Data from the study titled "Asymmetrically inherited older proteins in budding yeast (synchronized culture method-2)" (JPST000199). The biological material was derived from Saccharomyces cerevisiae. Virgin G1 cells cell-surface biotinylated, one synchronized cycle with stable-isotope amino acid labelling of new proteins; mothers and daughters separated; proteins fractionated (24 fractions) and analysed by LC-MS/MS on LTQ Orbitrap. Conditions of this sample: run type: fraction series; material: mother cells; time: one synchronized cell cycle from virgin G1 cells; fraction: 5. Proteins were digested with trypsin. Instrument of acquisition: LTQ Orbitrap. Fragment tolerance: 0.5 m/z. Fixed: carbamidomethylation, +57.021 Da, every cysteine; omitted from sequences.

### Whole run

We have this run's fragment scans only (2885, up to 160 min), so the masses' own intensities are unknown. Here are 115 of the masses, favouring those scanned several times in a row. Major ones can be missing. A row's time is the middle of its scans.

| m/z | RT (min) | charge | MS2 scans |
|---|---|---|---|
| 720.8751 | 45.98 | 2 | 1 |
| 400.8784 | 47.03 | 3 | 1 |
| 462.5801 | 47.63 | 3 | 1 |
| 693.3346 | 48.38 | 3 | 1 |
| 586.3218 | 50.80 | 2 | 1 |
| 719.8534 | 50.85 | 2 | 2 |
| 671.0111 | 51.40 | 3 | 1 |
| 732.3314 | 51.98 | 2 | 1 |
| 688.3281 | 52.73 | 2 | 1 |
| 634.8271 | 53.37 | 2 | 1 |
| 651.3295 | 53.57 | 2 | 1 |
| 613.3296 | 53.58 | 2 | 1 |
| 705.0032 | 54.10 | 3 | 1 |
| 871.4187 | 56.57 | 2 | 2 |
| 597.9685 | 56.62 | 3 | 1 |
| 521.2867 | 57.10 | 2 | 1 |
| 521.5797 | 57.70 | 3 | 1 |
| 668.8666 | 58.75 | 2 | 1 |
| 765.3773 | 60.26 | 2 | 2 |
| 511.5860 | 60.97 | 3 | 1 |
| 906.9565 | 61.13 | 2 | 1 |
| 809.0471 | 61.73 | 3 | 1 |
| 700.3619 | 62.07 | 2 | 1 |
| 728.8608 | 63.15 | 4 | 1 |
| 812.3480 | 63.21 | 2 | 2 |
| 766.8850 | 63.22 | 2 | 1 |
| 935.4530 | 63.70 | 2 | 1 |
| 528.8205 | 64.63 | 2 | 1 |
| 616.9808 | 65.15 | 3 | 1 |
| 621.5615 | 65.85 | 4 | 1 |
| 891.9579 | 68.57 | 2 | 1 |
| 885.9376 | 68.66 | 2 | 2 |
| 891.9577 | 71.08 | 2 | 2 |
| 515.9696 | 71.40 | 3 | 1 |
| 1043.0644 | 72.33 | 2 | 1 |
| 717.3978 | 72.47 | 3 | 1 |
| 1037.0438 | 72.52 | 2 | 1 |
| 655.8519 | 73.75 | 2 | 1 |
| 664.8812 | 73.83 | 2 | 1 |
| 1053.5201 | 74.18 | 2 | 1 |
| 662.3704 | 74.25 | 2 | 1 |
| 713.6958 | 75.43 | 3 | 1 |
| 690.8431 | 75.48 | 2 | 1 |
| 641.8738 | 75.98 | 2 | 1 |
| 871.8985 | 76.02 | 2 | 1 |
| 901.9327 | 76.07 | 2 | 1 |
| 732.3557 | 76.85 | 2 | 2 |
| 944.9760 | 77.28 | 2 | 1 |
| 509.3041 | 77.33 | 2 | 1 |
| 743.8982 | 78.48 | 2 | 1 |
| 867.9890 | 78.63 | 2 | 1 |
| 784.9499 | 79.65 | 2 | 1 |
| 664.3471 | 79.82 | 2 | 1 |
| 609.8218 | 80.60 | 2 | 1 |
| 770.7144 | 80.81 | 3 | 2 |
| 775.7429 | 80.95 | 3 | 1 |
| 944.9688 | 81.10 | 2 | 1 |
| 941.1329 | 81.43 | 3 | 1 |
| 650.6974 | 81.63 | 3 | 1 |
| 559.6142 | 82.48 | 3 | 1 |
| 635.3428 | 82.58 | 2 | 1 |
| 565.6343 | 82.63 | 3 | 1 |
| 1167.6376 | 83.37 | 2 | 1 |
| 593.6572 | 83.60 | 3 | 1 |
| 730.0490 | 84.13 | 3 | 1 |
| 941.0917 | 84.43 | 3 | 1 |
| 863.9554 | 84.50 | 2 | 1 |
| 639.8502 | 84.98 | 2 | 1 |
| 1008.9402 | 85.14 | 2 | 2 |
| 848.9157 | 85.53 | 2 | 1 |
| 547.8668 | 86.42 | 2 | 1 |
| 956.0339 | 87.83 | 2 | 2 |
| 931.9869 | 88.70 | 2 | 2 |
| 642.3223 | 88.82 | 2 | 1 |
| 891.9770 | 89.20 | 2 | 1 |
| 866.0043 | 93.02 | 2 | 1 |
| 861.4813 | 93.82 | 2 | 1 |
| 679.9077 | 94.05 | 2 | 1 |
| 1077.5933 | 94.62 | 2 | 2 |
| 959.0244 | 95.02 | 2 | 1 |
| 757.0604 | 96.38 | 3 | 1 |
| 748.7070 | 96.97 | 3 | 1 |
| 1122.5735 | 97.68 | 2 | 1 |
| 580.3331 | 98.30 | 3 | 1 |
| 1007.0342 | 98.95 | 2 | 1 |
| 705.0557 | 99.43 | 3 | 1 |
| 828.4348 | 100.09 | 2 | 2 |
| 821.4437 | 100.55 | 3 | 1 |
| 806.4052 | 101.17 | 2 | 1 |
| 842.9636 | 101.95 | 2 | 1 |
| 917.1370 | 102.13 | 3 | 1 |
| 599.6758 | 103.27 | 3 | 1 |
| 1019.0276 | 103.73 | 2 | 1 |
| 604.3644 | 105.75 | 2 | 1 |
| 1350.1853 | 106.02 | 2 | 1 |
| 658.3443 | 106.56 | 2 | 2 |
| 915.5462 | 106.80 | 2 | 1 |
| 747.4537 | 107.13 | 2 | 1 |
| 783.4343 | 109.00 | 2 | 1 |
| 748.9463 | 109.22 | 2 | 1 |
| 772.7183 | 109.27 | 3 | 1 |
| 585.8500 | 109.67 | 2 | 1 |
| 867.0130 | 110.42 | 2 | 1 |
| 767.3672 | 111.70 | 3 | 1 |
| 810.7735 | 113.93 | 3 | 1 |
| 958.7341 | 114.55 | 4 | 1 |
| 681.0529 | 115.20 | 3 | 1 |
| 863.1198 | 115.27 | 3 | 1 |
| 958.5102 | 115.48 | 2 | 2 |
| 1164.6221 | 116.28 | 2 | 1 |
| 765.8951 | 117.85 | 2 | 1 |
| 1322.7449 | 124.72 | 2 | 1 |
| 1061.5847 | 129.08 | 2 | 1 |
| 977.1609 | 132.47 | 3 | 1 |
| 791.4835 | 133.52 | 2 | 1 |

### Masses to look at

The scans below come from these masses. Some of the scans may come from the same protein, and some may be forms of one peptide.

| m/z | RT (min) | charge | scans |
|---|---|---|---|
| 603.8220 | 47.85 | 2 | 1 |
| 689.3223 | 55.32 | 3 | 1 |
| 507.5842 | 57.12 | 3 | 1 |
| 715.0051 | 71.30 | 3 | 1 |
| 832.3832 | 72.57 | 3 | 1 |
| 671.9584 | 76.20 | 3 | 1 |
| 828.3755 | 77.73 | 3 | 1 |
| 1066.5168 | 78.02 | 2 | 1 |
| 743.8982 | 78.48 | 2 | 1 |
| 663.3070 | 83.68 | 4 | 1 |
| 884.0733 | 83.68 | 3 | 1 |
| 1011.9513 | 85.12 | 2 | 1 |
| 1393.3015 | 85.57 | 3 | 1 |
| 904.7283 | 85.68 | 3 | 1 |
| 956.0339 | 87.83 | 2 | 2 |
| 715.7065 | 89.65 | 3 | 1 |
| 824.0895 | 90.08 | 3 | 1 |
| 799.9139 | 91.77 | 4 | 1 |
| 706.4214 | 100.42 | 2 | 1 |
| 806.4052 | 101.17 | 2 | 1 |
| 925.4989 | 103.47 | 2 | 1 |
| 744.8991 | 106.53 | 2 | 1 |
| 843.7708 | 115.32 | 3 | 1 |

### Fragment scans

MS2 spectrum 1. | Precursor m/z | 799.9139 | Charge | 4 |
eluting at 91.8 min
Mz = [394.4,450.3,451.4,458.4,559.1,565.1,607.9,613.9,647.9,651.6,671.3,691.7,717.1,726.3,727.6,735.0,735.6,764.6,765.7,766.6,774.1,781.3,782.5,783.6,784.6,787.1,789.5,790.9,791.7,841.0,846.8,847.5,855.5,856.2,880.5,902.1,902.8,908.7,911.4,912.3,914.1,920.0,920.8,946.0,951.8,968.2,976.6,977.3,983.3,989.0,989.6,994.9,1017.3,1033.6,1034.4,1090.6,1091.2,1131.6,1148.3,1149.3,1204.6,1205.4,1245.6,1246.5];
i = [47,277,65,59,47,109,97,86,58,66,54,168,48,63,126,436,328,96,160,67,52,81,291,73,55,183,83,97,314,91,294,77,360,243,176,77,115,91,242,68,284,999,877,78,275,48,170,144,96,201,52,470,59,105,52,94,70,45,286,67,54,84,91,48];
Assignment: MDNVISQLDTKIFNEDLVFANDLSLTLK [probable, 90%]
Identified fragments: 920.0 y16^2+ | 846.8 y15^2+ or y22^3+ | 989.0 b17^2+ | 976.6 y17^2+ | 1245.6 b11 | 1205.4 y21^2+ | 789.5 y7 or y14^2+ | 1091.2 y19^2+ | 1204.6 b21^2+ | 1246.5 b11 iso1

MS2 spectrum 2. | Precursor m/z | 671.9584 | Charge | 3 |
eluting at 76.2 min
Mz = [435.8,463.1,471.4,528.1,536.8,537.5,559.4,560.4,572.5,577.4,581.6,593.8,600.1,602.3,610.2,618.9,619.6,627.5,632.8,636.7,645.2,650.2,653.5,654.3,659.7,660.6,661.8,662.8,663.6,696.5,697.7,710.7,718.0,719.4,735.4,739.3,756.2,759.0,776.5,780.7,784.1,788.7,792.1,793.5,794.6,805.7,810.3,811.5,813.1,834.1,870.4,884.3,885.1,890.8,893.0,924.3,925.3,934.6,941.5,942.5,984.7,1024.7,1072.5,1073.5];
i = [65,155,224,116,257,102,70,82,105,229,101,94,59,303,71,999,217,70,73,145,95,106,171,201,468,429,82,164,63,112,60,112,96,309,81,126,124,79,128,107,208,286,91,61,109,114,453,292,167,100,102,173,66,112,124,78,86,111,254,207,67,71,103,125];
Assignment: HAGMVENMAMMDLNDNSK[Label:13C(6)] [probable, 85%] or another sequence or form [unlikely, 15%]
Identified fragments: 659.7 b12^2+ | 602.3 b11^2+ | 536.8 b10^2+ | 941.5 b9 | 471.4 b9^2+ | 942.5 y8 | 739.3 b7 | 1073.5 y9 | 696.5 y6 | 1072.5 b10 | 537.5 y9^2+ | 870.4 b8 | 435.8 b8^2+ | 793.5 y7-H2O

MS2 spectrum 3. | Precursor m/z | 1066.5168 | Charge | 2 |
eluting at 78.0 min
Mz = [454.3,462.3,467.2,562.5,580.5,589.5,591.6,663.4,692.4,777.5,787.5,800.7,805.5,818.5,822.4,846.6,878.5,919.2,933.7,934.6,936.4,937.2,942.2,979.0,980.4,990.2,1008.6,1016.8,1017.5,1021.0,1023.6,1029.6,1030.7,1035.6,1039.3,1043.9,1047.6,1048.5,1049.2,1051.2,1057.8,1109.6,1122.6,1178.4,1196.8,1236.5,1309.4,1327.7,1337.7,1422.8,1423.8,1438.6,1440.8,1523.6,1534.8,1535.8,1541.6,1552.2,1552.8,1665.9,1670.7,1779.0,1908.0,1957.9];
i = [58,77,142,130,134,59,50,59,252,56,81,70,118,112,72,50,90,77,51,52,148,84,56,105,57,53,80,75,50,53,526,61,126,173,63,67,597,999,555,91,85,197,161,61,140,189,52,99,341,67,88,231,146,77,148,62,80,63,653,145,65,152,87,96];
Assignment: HSELINTTNVSMLTETGER [confident, 99%]
Identified fragments: 1552.8 y14 | 1023.6 y9 | 1337.7 y12 | 692.4 y6 | 1109.6 b10 | 1122.6 y10 | 1779.0 y16 | 1534.8 y14-H2O | 936.4 y8 | 1440.8 b13 | 1665.9 y15 | 467.2 b4 | 1196.8 b11 | 580.5 b5 | 562.5 b5-H2O | 805.5 y7 | 1327.7 b12 | 1957.9 b18 | 878.5 b8-H2O | 1423.8 b13-NH3 | 1908.0 y17 | 1057.8 p-H2O^2+ | 787.5 y7-H2O | 462.3 y4 | 1422.8 b13-H2O | 777.5 b7-H2O

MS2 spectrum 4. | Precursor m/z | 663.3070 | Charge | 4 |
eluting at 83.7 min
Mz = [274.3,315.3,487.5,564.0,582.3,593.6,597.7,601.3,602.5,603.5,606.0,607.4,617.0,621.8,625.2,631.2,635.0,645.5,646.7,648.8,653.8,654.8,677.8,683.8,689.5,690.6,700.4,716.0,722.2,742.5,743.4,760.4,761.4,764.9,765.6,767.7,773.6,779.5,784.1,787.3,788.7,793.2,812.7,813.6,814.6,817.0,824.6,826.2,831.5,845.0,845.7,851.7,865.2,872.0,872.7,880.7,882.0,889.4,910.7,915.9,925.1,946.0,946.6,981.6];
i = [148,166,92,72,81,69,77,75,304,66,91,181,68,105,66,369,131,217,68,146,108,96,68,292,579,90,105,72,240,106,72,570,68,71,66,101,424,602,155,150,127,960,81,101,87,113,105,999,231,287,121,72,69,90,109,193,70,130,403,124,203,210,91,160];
Assignment: AKDPHAYISGDIMECMAASDNVVR [confident, 99%]
Identified fragments: 826.2 b23^3+ | 793.2 b22^3+ | 779.5 y21^3+ | 689.5 y6 | 760.4 y7 | 910.7 b16^2+ | 631.2 b17^3+ | 602.5 y5 | 845.0 b15^2+ | 831.5 y8 | 946.0 b17^2+ | 315.3 b3 | 981.6 b18^2+ | 274.3 y2 | 635.0 b12^2+ | 742.5 y7-H2O | 700.4 b13^2+ | 487.5 y4 | 690.6 y6 iso1 | 764.9 b14^2+ | 761.4 y7 iso1 | 603.5 y5 iso1

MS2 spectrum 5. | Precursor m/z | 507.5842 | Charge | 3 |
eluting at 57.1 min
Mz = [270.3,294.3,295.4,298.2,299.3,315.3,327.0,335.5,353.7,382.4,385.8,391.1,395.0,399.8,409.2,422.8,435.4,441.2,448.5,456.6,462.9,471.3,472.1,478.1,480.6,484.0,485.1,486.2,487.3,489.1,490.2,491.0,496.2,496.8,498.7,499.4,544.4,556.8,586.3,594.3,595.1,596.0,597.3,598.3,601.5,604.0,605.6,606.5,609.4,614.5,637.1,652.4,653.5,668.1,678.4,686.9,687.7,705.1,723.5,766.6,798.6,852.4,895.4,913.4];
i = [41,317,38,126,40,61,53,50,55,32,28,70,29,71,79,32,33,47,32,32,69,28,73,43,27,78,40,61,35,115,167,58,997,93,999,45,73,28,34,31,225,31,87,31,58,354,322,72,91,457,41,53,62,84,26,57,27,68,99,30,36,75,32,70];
Assignment: WKPEQENTVDFK [confident, 99%]
Identified fragments: 614.5 b10^2+ | 604.0 y10^2+ | 605.6 b10-H2O^2+ | 294.3 y2 | 298.2 b2-NH3 | 723.5 y6 | 609.4 y5 | 668.1 y11^2+ | 409.2 y3 | 852.4 y7 | 399.8 b6^2+ | 315.3 b2 | 652.4 b5-NH3 | 556.8 b9^2+

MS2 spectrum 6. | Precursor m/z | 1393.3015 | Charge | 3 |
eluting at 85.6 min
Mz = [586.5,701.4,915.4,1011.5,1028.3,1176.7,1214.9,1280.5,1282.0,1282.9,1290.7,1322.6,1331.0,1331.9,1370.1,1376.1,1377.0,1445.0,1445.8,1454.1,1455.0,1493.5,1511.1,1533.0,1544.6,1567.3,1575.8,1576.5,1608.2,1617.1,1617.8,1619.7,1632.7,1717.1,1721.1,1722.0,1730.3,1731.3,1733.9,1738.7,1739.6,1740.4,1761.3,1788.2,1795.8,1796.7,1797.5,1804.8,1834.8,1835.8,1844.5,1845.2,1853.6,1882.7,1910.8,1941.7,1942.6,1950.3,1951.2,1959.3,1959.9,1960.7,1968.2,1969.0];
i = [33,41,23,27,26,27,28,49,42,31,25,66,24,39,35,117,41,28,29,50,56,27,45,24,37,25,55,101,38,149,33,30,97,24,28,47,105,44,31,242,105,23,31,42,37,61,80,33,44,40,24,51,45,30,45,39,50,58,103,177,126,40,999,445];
Assignment: VNNSSSNPDISTNSVVHNAMQFTNTNNNTSSTVDINDPK [probable, 90%]
Identified fragments: 1968.2 b37^2+ | 1738.7 y32^2+ | 1959.3 b37-NH3^2+ or b37-H2O^2+ | 1730.3 b33-H2O^2+ | 1632.7 y30^2+ | 1796.7 b34^2+ | 1575.8 y29^2+ | 1853.6 b35^2+ | 1834.8 y17 | 1282.0 y23^2+ | 701.4 y6 | 1835.8 y17 iso1 | 1733.9 y16 | 1619.7 y15 | 1176.7 y11 | 1028.3 b10 | 1290.7 y12 | 915.4 b9

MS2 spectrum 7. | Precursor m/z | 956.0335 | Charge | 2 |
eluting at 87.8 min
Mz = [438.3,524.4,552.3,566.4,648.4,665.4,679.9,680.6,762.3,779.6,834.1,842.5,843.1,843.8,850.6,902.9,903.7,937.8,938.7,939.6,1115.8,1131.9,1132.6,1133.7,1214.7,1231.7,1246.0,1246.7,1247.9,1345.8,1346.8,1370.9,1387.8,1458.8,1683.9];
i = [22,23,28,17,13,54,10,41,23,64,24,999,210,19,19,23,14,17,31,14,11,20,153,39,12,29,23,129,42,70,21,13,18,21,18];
Assignment: NIPQIVNPNAAVGVEELK[Label:13C(6)] [confident, 99%]
Identified fragments: 842.5 y16^2+ | 1132.6 y11 or b11 | 1246.7 y12 | 1345.8 y13 | 665.4 b6 | 1247.9 y12 iso1 | 680.6 y6 | 1231.7 b12 | 524.4 y4 | 1458.8 y14 | 1346.8 y13 iso1 | 850.6 y8 | 1387.8 b14 | 566.4 b5 | 648.4 b6-NH3 | 1214.7 b12-NH3

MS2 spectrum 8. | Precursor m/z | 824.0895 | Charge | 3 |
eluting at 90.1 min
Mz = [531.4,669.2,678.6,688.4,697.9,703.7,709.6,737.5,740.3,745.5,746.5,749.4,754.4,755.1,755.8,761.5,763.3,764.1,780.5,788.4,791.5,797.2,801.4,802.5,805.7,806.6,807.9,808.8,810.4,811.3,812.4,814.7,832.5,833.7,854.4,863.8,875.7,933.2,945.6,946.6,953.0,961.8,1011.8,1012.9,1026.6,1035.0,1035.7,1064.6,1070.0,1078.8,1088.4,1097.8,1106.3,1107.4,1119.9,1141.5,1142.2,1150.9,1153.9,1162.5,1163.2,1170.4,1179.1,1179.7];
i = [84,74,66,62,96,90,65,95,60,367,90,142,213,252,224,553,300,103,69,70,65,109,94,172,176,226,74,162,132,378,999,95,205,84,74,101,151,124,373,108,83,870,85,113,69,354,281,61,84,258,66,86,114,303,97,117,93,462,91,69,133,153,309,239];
Assignment: IGSGSFGDIYHGTNLISGEEVAIK[Label:13C(6)] [confident, 99%]
Identified fragments: 961.8 y18^2+ | 1150.9 y22^2+ | 1035.0 y19^2+ | 1179.1 y23^2+ | 1107.4 y21^2+ | 1078.8 y20^2+ | 875.7 y16^2+ | 933.2 y17^2+ | 737.5 y14^2+ | 807.9 b16-H2O^2+ | 669.2 y13^2+ | 1064.6 y10

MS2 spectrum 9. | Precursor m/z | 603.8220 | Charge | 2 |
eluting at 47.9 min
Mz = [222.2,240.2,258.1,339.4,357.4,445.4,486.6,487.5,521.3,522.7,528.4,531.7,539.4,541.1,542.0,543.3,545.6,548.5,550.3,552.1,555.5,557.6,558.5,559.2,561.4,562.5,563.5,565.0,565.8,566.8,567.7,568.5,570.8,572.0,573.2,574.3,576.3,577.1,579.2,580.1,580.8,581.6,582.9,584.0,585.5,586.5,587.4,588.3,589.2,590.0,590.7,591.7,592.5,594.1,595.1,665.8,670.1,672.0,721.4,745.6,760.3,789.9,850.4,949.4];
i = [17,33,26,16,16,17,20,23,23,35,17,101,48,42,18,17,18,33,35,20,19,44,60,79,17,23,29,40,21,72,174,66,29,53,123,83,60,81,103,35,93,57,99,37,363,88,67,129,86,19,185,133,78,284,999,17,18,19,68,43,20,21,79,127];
Assignment: EKVEFEVAQK [confident, 99%]
Identified fragments: 595.1 p-H2O^2+ | 949.4 y8 | 850.4 y7 | 721.4 y6 | 539.4 y9^2+ | 240.2 b2-H2O

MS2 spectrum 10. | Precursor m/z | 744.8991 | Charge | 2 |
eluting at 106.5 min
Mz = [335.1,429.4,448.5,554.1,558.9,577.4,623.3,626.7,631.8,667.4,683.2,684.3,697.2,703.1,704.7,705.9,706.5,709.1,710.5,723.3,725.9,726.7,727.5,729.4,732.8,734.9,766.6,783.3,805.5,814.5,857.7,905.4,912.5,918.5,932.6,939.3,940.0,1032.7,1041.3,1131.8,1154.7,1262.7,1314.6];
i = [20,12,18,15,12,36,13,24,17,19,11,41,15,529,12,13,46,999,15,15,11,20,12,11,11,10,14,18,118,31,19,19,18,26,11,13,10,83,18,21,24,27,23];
Assignment: LLMVNIVEEICR [confident, 99%]
Identified fragments: 805.5 y6 | 1032.7 y8 | 706.5 y5 | 684.3 b6 | 577.4 y4 | 1262.7 y10 | 918.5 y7 | 1154.7 b10 | 1314.6 b11 | 1131.8 y9 | 335.1 y2

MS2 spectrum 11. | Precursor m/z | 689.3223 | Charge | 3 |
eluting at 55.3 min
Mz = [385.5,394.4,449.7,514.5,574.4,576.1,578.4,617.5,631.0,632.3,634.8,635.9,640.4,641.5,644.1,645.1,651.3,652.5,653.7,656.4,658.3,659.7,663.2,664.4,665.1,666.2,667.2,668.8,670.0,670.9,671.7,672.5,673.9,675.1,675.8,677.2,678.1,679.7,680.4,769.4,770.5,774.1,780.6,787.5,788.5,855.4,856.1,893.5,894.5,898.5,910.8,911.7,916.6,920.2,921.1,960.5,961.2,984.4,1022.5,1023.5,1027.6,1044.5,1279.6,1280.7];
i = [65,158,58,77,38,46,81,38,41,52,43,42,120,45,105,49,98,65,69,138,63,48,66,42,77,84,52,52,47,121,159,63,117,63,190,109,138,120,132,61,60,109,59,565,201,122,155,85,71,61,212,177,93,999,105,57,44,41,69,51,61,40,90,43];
Assignment: VKEYMEIEQEPYNEHK [confident, 99%]
Identified fragments: 920.2 y14^2+ | 787.5 y6 | 788.5 y6 iso1 | 394.4 y6^2+ | 656.4 y15^3+ | 855.4 y13^2+ | 640.4 b10^2+ | 774.1 y12^2+ | 644.1 y10^2+ | 651.3 b5 | 916.6 y7 | 1279.6 b10 | 893.5 b7 | 578.4 y9-H2O^2+ | 1022.5 b8 | 769.4 y6-H2O | 898.5 y7-H2O | 780.6 b6 | 960.5 b15^2+ | 1023.5 b8 iso1 | 1280.7 b10 iso1 | 1044.5 y8

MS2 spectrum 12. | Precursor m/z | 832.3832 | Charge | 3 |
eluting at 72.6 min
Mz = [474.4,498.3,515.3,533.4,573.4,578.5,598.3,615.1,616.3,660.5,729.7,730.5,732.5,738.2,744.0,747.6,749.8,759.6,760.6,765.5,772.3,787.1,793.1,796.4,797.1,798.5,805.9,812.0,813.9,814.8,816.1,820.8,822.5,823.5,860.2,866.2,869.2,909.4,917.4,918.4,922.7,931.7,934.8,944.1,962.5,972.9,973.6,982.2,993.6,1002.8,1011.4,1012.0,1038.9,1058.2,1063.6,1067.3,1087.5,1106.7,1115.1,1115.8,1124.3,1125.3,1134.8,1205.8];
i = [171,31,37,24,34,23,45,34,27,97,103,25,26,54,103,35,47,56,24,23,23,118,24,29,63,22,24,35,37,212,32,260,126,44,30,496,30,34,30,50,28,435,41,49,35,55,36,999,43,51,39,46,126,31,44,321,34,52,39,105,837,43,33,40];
Assignment: TFNGLTMSADNDHSSSAVSVPTEK [confident, 99%]
Identified fragments: 982.2 y19^2+ | 1124.3 y22^2+ | 866.2 y17^2+ | 931.7 y18^2+ | 1067.3 y21^2+ | 474.4 y4 | 822.5 y16^2+ | 1038.9 y20^2+ | 787.1 y15^2+ | 744.0 y22-H2O^3+ | 729.7 y14^2+ | 660.5 y6 | 759.6 y7 | 615.1 y12^2+ | 573.4 y5 | 760.6 y7 iso1 | 533.4 b5 | 765.5 b7

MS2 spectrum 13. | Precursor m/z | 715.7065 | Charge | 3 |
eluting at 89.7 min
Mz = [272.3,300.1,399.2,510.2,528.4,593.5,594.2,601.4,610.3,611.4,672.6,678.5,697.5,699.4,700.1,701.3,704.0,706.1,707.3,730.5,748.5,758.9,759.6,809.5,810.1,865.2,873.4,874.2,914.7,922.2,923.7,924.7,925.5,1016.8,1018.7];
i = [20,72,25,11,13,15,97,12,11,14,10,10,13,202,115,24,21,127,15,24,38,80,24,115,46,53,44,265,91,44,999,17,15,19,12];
Assignment: unassigned

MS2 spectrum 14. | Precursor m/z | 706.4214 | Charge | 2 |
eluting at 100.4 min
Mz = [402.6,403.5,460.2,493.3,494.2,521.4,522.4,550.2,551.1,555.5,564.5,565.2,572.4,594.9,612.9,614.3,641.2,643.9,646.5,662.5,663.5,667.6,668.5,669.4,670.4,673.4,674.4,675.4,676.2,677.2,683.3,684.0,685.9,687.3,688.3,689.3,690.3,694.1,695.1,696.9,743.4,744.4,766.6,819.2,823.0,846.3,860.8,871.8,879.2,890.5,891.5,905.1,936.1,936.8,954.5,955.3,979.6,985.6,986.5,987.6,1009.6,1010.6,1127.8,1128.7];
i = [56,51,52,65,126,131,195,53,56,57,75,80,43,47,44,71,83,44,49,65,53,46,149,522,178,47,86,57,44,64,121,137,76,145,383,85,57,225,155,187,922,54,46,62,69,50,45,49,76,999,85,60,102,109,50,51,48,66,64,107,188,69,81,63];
Assignment: unidentified

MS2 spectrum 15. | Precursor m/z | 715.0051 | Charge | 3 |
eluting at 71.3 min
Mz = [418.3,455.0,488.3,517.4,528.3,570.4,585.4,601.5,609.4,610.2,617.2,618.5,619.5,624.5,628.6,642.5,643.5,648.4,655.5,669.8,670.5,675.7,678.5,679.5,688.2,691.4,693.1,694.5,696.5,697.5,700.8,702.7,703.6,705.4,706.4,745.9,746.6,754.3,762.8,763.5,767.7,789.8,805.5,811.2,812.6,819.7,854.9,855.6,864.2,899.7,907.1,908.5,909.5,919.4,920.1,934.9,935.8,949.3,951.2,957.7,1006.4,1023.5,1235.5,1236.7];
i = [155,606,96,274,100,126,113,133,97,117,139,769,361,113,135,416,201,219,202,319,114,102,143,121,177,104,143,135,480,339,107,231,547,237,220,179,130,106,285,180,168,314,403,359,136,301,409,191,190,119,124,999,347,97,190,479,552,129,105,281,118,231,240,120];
Assignment: TKFEIGESGGNDPYMVSSPK [confident, 99%]
Identified fragments: 908.5 y8 | 618.5 b12^2+ | 455.0 y8^2+ | 805.5 b7 | 909.5 y8 iso1 | 669.8 y13^2+ | 819.7 y16^2+ | 762.8 y15^2+ | 957.7 y18^2+ | 517.4 y5 | 1235.5 b12 | 1023.5 y9 | 648.4 y6 or a6 | 418.3 y4 | 907.1 b17^2+ | 1236.7 b12 iso1 | 1006.4 b10 or y9-NH3 | 609.4 b12-H2O^2+ | 488.3 b4-H2O

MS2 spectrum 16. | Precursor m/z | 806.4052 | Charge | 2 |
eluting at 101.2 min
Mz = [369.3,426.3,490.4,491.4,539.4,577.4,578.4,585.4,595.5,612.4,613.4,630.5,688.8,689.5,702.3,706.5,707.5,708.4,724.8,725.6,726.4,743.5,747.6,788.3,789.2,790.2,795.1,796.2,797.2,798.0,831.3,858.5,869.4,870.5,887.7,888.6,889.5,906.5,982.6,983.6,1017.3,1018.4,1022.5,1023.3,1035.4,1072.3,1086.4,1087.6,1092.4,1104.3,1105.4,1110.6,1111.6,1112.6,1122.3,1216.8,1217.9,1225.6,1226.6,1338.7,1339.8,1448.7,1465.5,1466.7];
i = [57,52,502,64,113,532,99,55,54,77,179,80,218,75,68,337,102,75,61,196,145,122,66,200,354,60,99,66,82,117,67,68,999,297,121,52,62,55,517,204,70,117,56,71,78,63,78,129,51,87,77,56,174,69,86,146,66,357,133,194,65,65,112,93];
Assignment: WSINEIYESPFVK [confident, 99%]
Identified fragments: 869.4 y7 | 577.4 y5 | 982.6 y8 | 490.4 y4 | 1225.6 y10 | 706.5 y6 | 870.5 y7 iso1 | 983.6 y8 iso1 | 1338.7 y11 | 613.4 y10^2+ or b5-NH3 | 1111.6 y9 | 1226.6 y10 iso1 | 743.5 b6 | 707.5 y6 iso1 | 578.4 y5 iso1 | 630.5 b5 | 612.4 b5-H2O | 689.5 y6-NH3 | 1112.6 y9 iso1 | 1339.8 y11 iso1 | 1448.7 b12-NH3 | 491.4 y4 iso1 | 889.5 b7-NH3 | 369.3 b3-H2O | 906.5 b7 | 426.3 y7-H2O^2+

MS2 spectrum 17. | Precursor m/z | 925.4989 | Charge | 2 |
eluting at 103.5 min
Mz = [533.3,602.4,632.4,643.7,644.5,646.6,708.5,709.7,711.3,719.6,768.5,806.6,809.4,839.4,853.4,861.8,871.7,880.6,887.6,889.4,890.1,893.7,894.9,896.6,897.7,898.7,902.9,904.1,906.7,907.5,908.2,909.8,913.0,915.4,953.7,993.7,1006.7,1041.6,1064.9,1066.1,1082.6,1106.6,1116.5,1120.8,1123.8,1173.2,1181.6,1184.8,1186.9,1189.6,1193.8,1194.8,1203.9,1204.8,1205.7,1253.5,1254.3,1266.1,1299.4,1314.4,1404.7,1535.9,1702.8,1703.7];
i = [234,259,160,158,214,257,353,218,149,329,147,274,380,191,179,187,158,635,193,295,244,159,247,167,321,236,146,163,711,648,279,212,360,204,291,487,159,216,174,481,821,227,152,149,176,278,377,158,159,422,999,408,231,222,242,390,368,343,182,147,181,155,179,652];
Assignment: NAELTQSILAYEASLVK [confident, 99%]
Identified fragments: 1193.8 y11 | 880.6 y8 | 993.7 y9 | 1194.8 y11 iso1 | 809.4 y7 | 953.7 b9-NH3 | 646.6 y6 | 1106.6 y10 | 1041.6 b10 | 1404.7 b13 | 1535.9 y14 | 768.5 y14^2+

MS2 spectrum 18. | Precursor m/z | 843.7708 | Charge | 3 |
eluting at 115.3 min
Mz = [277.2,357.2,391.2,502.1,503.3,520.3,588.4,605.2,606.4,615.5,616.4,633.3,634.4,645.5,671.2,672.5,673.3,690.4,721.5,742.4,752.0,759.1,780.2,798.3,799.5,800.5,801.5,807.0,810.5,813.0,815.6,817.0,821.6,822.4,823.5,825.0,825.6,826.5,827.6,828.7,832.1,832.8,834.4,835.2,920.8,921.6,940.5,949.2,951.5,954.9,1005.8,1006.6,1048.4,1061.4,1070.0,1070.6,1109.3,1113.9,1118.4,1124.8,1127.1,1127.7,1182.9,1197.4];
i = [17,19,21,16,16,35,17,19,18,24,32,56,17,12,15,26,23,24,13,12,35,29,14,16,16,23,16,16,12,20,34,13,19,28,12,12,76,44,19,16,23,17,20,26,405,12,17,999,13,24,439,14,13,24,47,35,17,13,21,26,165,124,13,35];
Assignment: FENELGPIINQLTFLQHVSSDK [probable, 90%]
Identified fragments: 949.2 y17^2+ | 1005.8 y18^2+ | 920.8 y16^2+ | 1127.1 y20^2+ | 1127.7 b10 | 633.3 b5 | 520.3 b4 | 815.6 y14^2+ | 616.4 b5-NH3 | 759.1 y13^2+ | 672.5 y6 | 690.4 b6 | 615.5 b5-H2O | 1061.4 y19-H2O^2+ | 800.5 y7 | 391.2 b3 | 634.4 b5 iso1

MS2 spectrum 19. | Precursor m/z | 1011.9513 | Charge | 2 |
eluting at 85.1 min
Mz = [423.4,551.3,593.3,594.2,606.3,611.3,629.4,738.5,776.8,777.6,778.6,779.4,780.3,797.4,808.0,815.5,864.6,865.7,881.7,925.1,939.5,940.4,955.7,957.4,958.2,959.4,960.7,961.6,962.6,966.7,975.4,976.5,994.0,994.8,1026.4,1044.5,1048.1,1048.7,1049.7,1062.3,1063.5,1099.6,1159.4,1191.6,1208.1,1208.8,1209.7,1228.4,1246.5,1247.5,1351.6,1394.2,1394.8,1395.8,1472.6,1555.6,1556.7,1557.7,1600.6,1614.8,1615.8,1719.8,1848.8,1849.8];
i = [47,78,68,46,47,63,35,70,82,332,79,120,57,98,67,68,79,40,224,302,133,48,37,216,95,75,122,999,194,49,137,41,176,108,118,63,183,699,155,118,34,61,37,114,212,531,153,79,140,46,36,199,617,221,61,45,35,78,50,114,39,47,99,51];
Assignment: SSSFGYWCSPSPEQLER[Label:13C(6)] [confident, 99%]
Identified fragments: 961.6 y8 | 1048.7 y9 | 1394.8 y11 | 1208.8 y10 | 777.6 y6 | 925.1 y15^2+ | 881.7 y14^2+ | 1395.8 y11 iso1 | 957.4 b8-H2O | 962.6 y8 iso1 | 1049.7 y9 iso1 | 1209.7 y10 iso1 | 1246.5 b11 | 975.4 b8 | 779.4 y12^2+ | 1062.3 b9 | 1614.8 y13 | 1191.6 y10-NH3 | 1848.8 y15 | 797.4 b7-H2O | 958.2 b8-H2O iso1 | 778.6 y6 iso1 | 864.6 y7 | 1228.4 b11-H2O | 551.3 y4 | 1557.7 y12 | 815.5 b7 | 808.0 y13^2+ | 611.3 b6-H2O | 1044.5 b9-H2O | 1472.6 b13 | 1849.8 y15 iso1 | 1600.6 b14 | 423.4 y3 | 1247.5 b11 iso1 | 976.5 b8 iso1 | 865.7 y7 iso1 | 1615.8 y13 iso1 | 1159.4 b10 | 629.4 b6 | 1063.5 b9 iso1

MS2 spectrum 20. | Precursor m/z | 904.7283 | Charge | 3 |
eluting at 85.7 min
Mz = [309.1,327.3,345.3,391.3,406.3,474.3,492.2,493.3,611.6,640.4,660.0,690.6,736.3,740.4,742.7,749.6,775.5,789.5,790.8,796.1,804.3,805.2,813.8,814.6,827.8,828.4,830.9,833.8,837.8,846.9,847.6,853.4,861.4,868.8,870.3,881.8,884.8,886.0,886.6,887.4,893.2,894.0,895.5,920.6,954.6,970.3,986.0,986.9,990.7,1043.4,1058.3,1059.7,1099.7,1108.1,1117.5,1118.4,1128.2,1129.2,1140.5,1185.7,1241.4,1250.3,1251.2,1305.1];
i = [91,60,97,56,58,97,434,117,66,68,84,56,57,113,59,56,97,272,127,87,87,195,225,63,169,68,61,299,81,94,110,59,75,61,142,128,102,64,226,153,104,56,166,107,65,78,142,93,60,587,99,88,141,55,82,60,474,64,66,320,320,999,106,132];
Assignment: NVEDGLNMFDGSDHQYFHSISSGR [confident, 99%]
Identified fragments: 1250.3 y22^2+ | 1043.4 y18^2+ | 1128.2 y20^2+ | 1185.7 y21^2+ | 1241.4 b22^2+ | 833.8 y22^3+ | 789.5 y14^2+ | 827.8 b22^3+ or y22-H2O^3+ | 1099.7 y19^2+ | 790.8 y21^3+ | 920.6 y16^2+ | 846.9 y15^2+ or b23^3+ | 660.0 y11^2+ | 1117.5 b10-H2O | 640.4 b12^2+ | 406.3 y4

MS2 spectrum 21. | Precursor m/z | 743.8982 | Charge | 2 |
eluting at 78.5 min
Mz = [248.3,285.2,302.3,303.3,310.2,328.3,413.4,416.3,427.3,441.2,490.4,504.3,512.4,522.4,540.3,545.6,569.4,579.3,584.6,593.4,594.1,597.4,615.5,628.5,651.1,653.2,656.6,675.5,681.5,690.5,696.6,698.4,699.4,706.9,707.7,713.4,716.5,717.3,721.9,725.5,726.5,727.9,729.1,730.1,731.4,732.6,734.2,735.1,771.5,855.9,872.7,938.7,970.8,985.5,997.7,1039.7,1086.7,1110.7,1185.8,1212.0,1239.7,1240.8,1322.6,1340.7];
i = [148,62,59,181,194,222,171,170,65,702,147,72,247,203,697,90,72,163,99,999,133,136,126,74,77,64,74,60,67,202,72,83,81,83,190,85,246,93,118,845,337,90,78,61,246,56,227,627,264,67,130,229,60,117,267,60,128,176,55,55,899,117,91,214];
Assignment: WDVTLRPELETK [confident, 99%]
Identified fragments: 593.4 y10^2+ | 1239.7 b10 | 735.1 p-H2O^2+ | 997.7 b8 | 771.5 b6 | 716.5 y6 | 1340.7 b11 | 1110.7 b9 | 248.3 y2 | 490.4 y4 | 597.4 b5-H2O | 872.7 y7 | 1086.7 y9 | 985.5 y8 | 1240.8 b10 iso1 | 584.6 y10-H2O^2+ | 717.3 y6 iso1 | 651.1 y11^2+ | 285.2 b2-NH3 | 302.3 b2 | 1185.8 y10

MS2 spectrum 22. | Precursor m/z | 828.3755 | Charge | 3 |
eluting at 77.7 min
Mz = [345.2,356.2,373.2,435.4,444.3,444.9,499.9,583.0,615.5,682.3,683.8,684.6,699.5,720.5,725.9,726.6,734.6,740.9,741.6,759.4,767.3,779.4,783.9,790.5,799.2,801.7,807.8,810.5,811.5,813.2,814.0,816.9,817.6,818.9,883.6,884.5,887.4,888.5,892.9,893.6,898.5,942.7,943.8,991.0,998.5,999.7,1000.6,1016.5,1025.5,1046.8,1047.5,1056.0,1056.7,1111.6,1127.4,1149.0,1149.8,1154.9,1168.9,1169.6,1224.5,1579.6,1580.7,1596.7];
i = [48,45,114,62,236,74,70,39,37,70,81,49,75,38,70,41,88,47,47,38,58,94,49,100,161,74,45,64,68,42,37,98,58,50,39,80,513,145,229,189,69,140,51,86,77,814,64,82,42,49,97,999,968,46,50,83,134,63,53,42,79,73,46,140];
Assignment: WWINVCEEHNVEPPEECKK [confident, 99%]
Identified fragments: 1056.0 y17^2+ | 999.7 y16^2+ | 887.4 y7 | 444.3 y7^2+ | 892.9 y14^2+ | 799.2 b12^2+ | 888.5 y7 iso1 | 942.7 y15^2+ | 1596.7 b12 | 373.2 b2 | 790.5 y6 | 734.6 b11^2+ | 1149.0 y18^2+ | 1016.5 y8 | 683.8 y11^2+ | 998.5 y8-H2O | 699.5 b5 | 682.3 b5-NH3 | 435.4 y3 | 345.2 a2 | 813.2 y13^2+ | 615.5 y10^2+

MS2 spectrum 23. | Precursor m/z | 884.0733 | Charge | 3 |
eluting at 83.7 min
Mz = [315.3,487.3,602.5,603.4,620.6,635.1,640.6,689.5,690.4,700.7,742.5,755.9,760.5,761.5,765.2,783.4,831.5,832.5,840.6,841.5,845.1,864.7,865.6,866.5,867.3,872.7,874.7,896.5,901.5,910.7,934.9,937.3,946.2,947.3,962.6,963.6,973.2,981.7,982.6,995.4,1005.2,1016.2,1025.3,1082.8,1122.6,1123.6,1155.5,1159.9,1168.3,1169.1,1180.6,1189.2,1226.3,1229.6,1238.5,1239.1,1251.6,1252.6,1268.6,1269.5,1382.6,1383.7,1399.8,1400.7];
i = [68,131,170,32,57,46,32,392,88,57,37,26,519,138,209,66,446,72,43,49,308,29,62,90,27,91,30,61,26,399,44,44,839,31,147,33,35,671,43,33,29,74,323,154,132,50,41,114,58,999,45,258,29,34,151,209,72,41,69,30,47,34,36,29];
Same neutral mass as scan 4, at another charge and at about the same time. The peaks in common include scan 4's b16^2+, b17^2+, b18^2+, y4, y5, y6, y7 and y8.
Assignment: AKDPHAYISGDIMECMAASDNVVR [confident, 99%]
Identified fragments: 946.2 b17^2+ | 981.7 b18^2+ | 760.5 y7 | 831.5 y8 | 910.7 b16^2+ | 689.5 y6 | 1025.3 b19^2+ | 845.1 b15^2+ | 1189.2 b22^2+ | 765.2 b14^2+ | 602.5 y5 | 1082.8 b20^2+ | 1238.5 b23^2+ | 962.6 y9 | 761.5 y7 iso1 | 1122.6 y10 | 487.3 y4 | 1159.9 y21-H2O^2+ | 690.4 y6 iso1 | 832.5 y8 iso1 | 1251.6 y11 | 1268.6 b12 | 315.3 b3 | 783.4 b7 | 896.5 b8 | 1123.6 y10 iso1 | 1382.6 y12 | 635.1 b12^2+ | 1252.6 y11 iso1 | 742.5 y7-H2O | 1399.8 b13 | 1229.6 b23-H2O^2+ | 1383.7 y12 iso1 | 963.6 y9 iso1 | 1269.5 b12 iso1 | 1226.3 y22^2+ | 1400.7 b13 iso1 | 901.5 b16-H2O^2+

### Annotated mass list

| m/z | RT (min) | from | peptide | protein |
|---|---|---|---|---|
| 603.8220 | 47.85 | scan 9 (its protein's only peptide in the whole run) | EKVEFEVAQK | YTA6 (rests on one peptide) |
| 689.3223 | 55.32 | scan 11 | VKEYMEIEQEPYNEHK | YBT1 |
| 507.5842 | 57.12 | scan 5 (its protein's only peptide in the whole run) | WKPEQENTVDFK | CEG1 (rests on one peptide) |
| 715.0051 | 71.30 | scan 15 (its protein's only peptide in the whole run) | TKFEIGESGGNDPYMVSSPK | MIG1 (rests on one peptide) |
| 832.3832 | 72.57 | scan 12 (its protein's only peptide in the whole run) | TFNGLTMSADNDHSSSAVSVPTEK | YAT2 (rests on one peptide) |
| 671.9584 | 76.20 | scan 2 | HAGMVENMAMMDLNDNSK[Label:13C(6)] | RIA1 |
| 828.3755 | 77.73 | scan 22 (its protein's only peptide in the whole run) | WWINVCEEHNVEPPEECKK | ATG27 (rests on one peptide) |
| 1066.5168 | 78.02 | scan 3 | HSELINTTNVSMLTETGER | UTP10 |
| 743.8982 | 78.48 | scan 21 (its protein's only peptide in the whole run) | WDVTLRPELETK | FMP40 (rests on one peptide) |
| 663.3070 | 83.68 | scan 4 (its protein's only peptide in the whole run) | AKDPHAYISGDIMECMAASDNVVR | PMI40 (rests on one peptide) |
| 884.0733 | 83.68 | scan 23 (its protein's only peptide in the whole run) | AKDPHAYISGDIMECMAASDNVVR | PMI40 (rests on one peptide) |
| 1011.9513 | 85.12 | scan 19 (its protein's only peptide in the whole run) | SSSFGYWCSPSPEQLER[Label:13C(6)] | NUP145 (rests on one peptide) |
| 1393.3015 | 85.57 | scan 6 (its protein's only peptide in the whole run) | VNNSSSNPDISTNSVVHNAMQFTNTNNNTSSTVDINDPK | SVL3 (rests on one peptide) |
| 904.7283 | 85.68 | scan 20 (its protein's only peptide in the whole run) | NVEDGLNMFDGSDHQYFHSISSGR | GLC3 (rests on one peptide) |
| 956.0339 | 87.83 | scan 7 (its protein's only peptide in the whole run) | NIPQIVNPNAAVGVEELK[Label:13C(6)] | HAL5 (rests on one peptide) |
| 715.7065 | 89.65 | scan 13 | unknown | - |
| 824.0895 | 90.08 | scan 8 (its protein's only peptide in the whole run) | IGSGSFGDIYHGTNLISGEEVAIK[Label:13C(6)] | HRR25 (rests on one peptide) |
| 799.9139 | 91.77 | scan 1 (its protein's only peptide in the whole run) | MDNVISQLDTKIFNEDLVFANDLSLTLK | ERO1 (rests on one peptide) |
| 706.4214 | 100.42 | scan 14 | unknown | - |
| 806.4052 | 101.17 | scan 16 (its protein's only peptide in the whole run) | WSINEIYESPFVK | PRR1 (rests on one peptide) |
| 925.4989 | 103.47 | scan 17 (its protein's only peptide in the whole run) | NAELTQSILAYEASLVK | DRN1 (rests on one peptide) |
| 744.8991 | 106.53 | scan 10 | LLMVNIVEEICR | RPA190 |
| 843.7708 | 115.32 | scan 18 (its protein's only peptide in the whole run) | FENELGPIINQLTFLQHVSSDK | PRD1 (rests on one peptide) |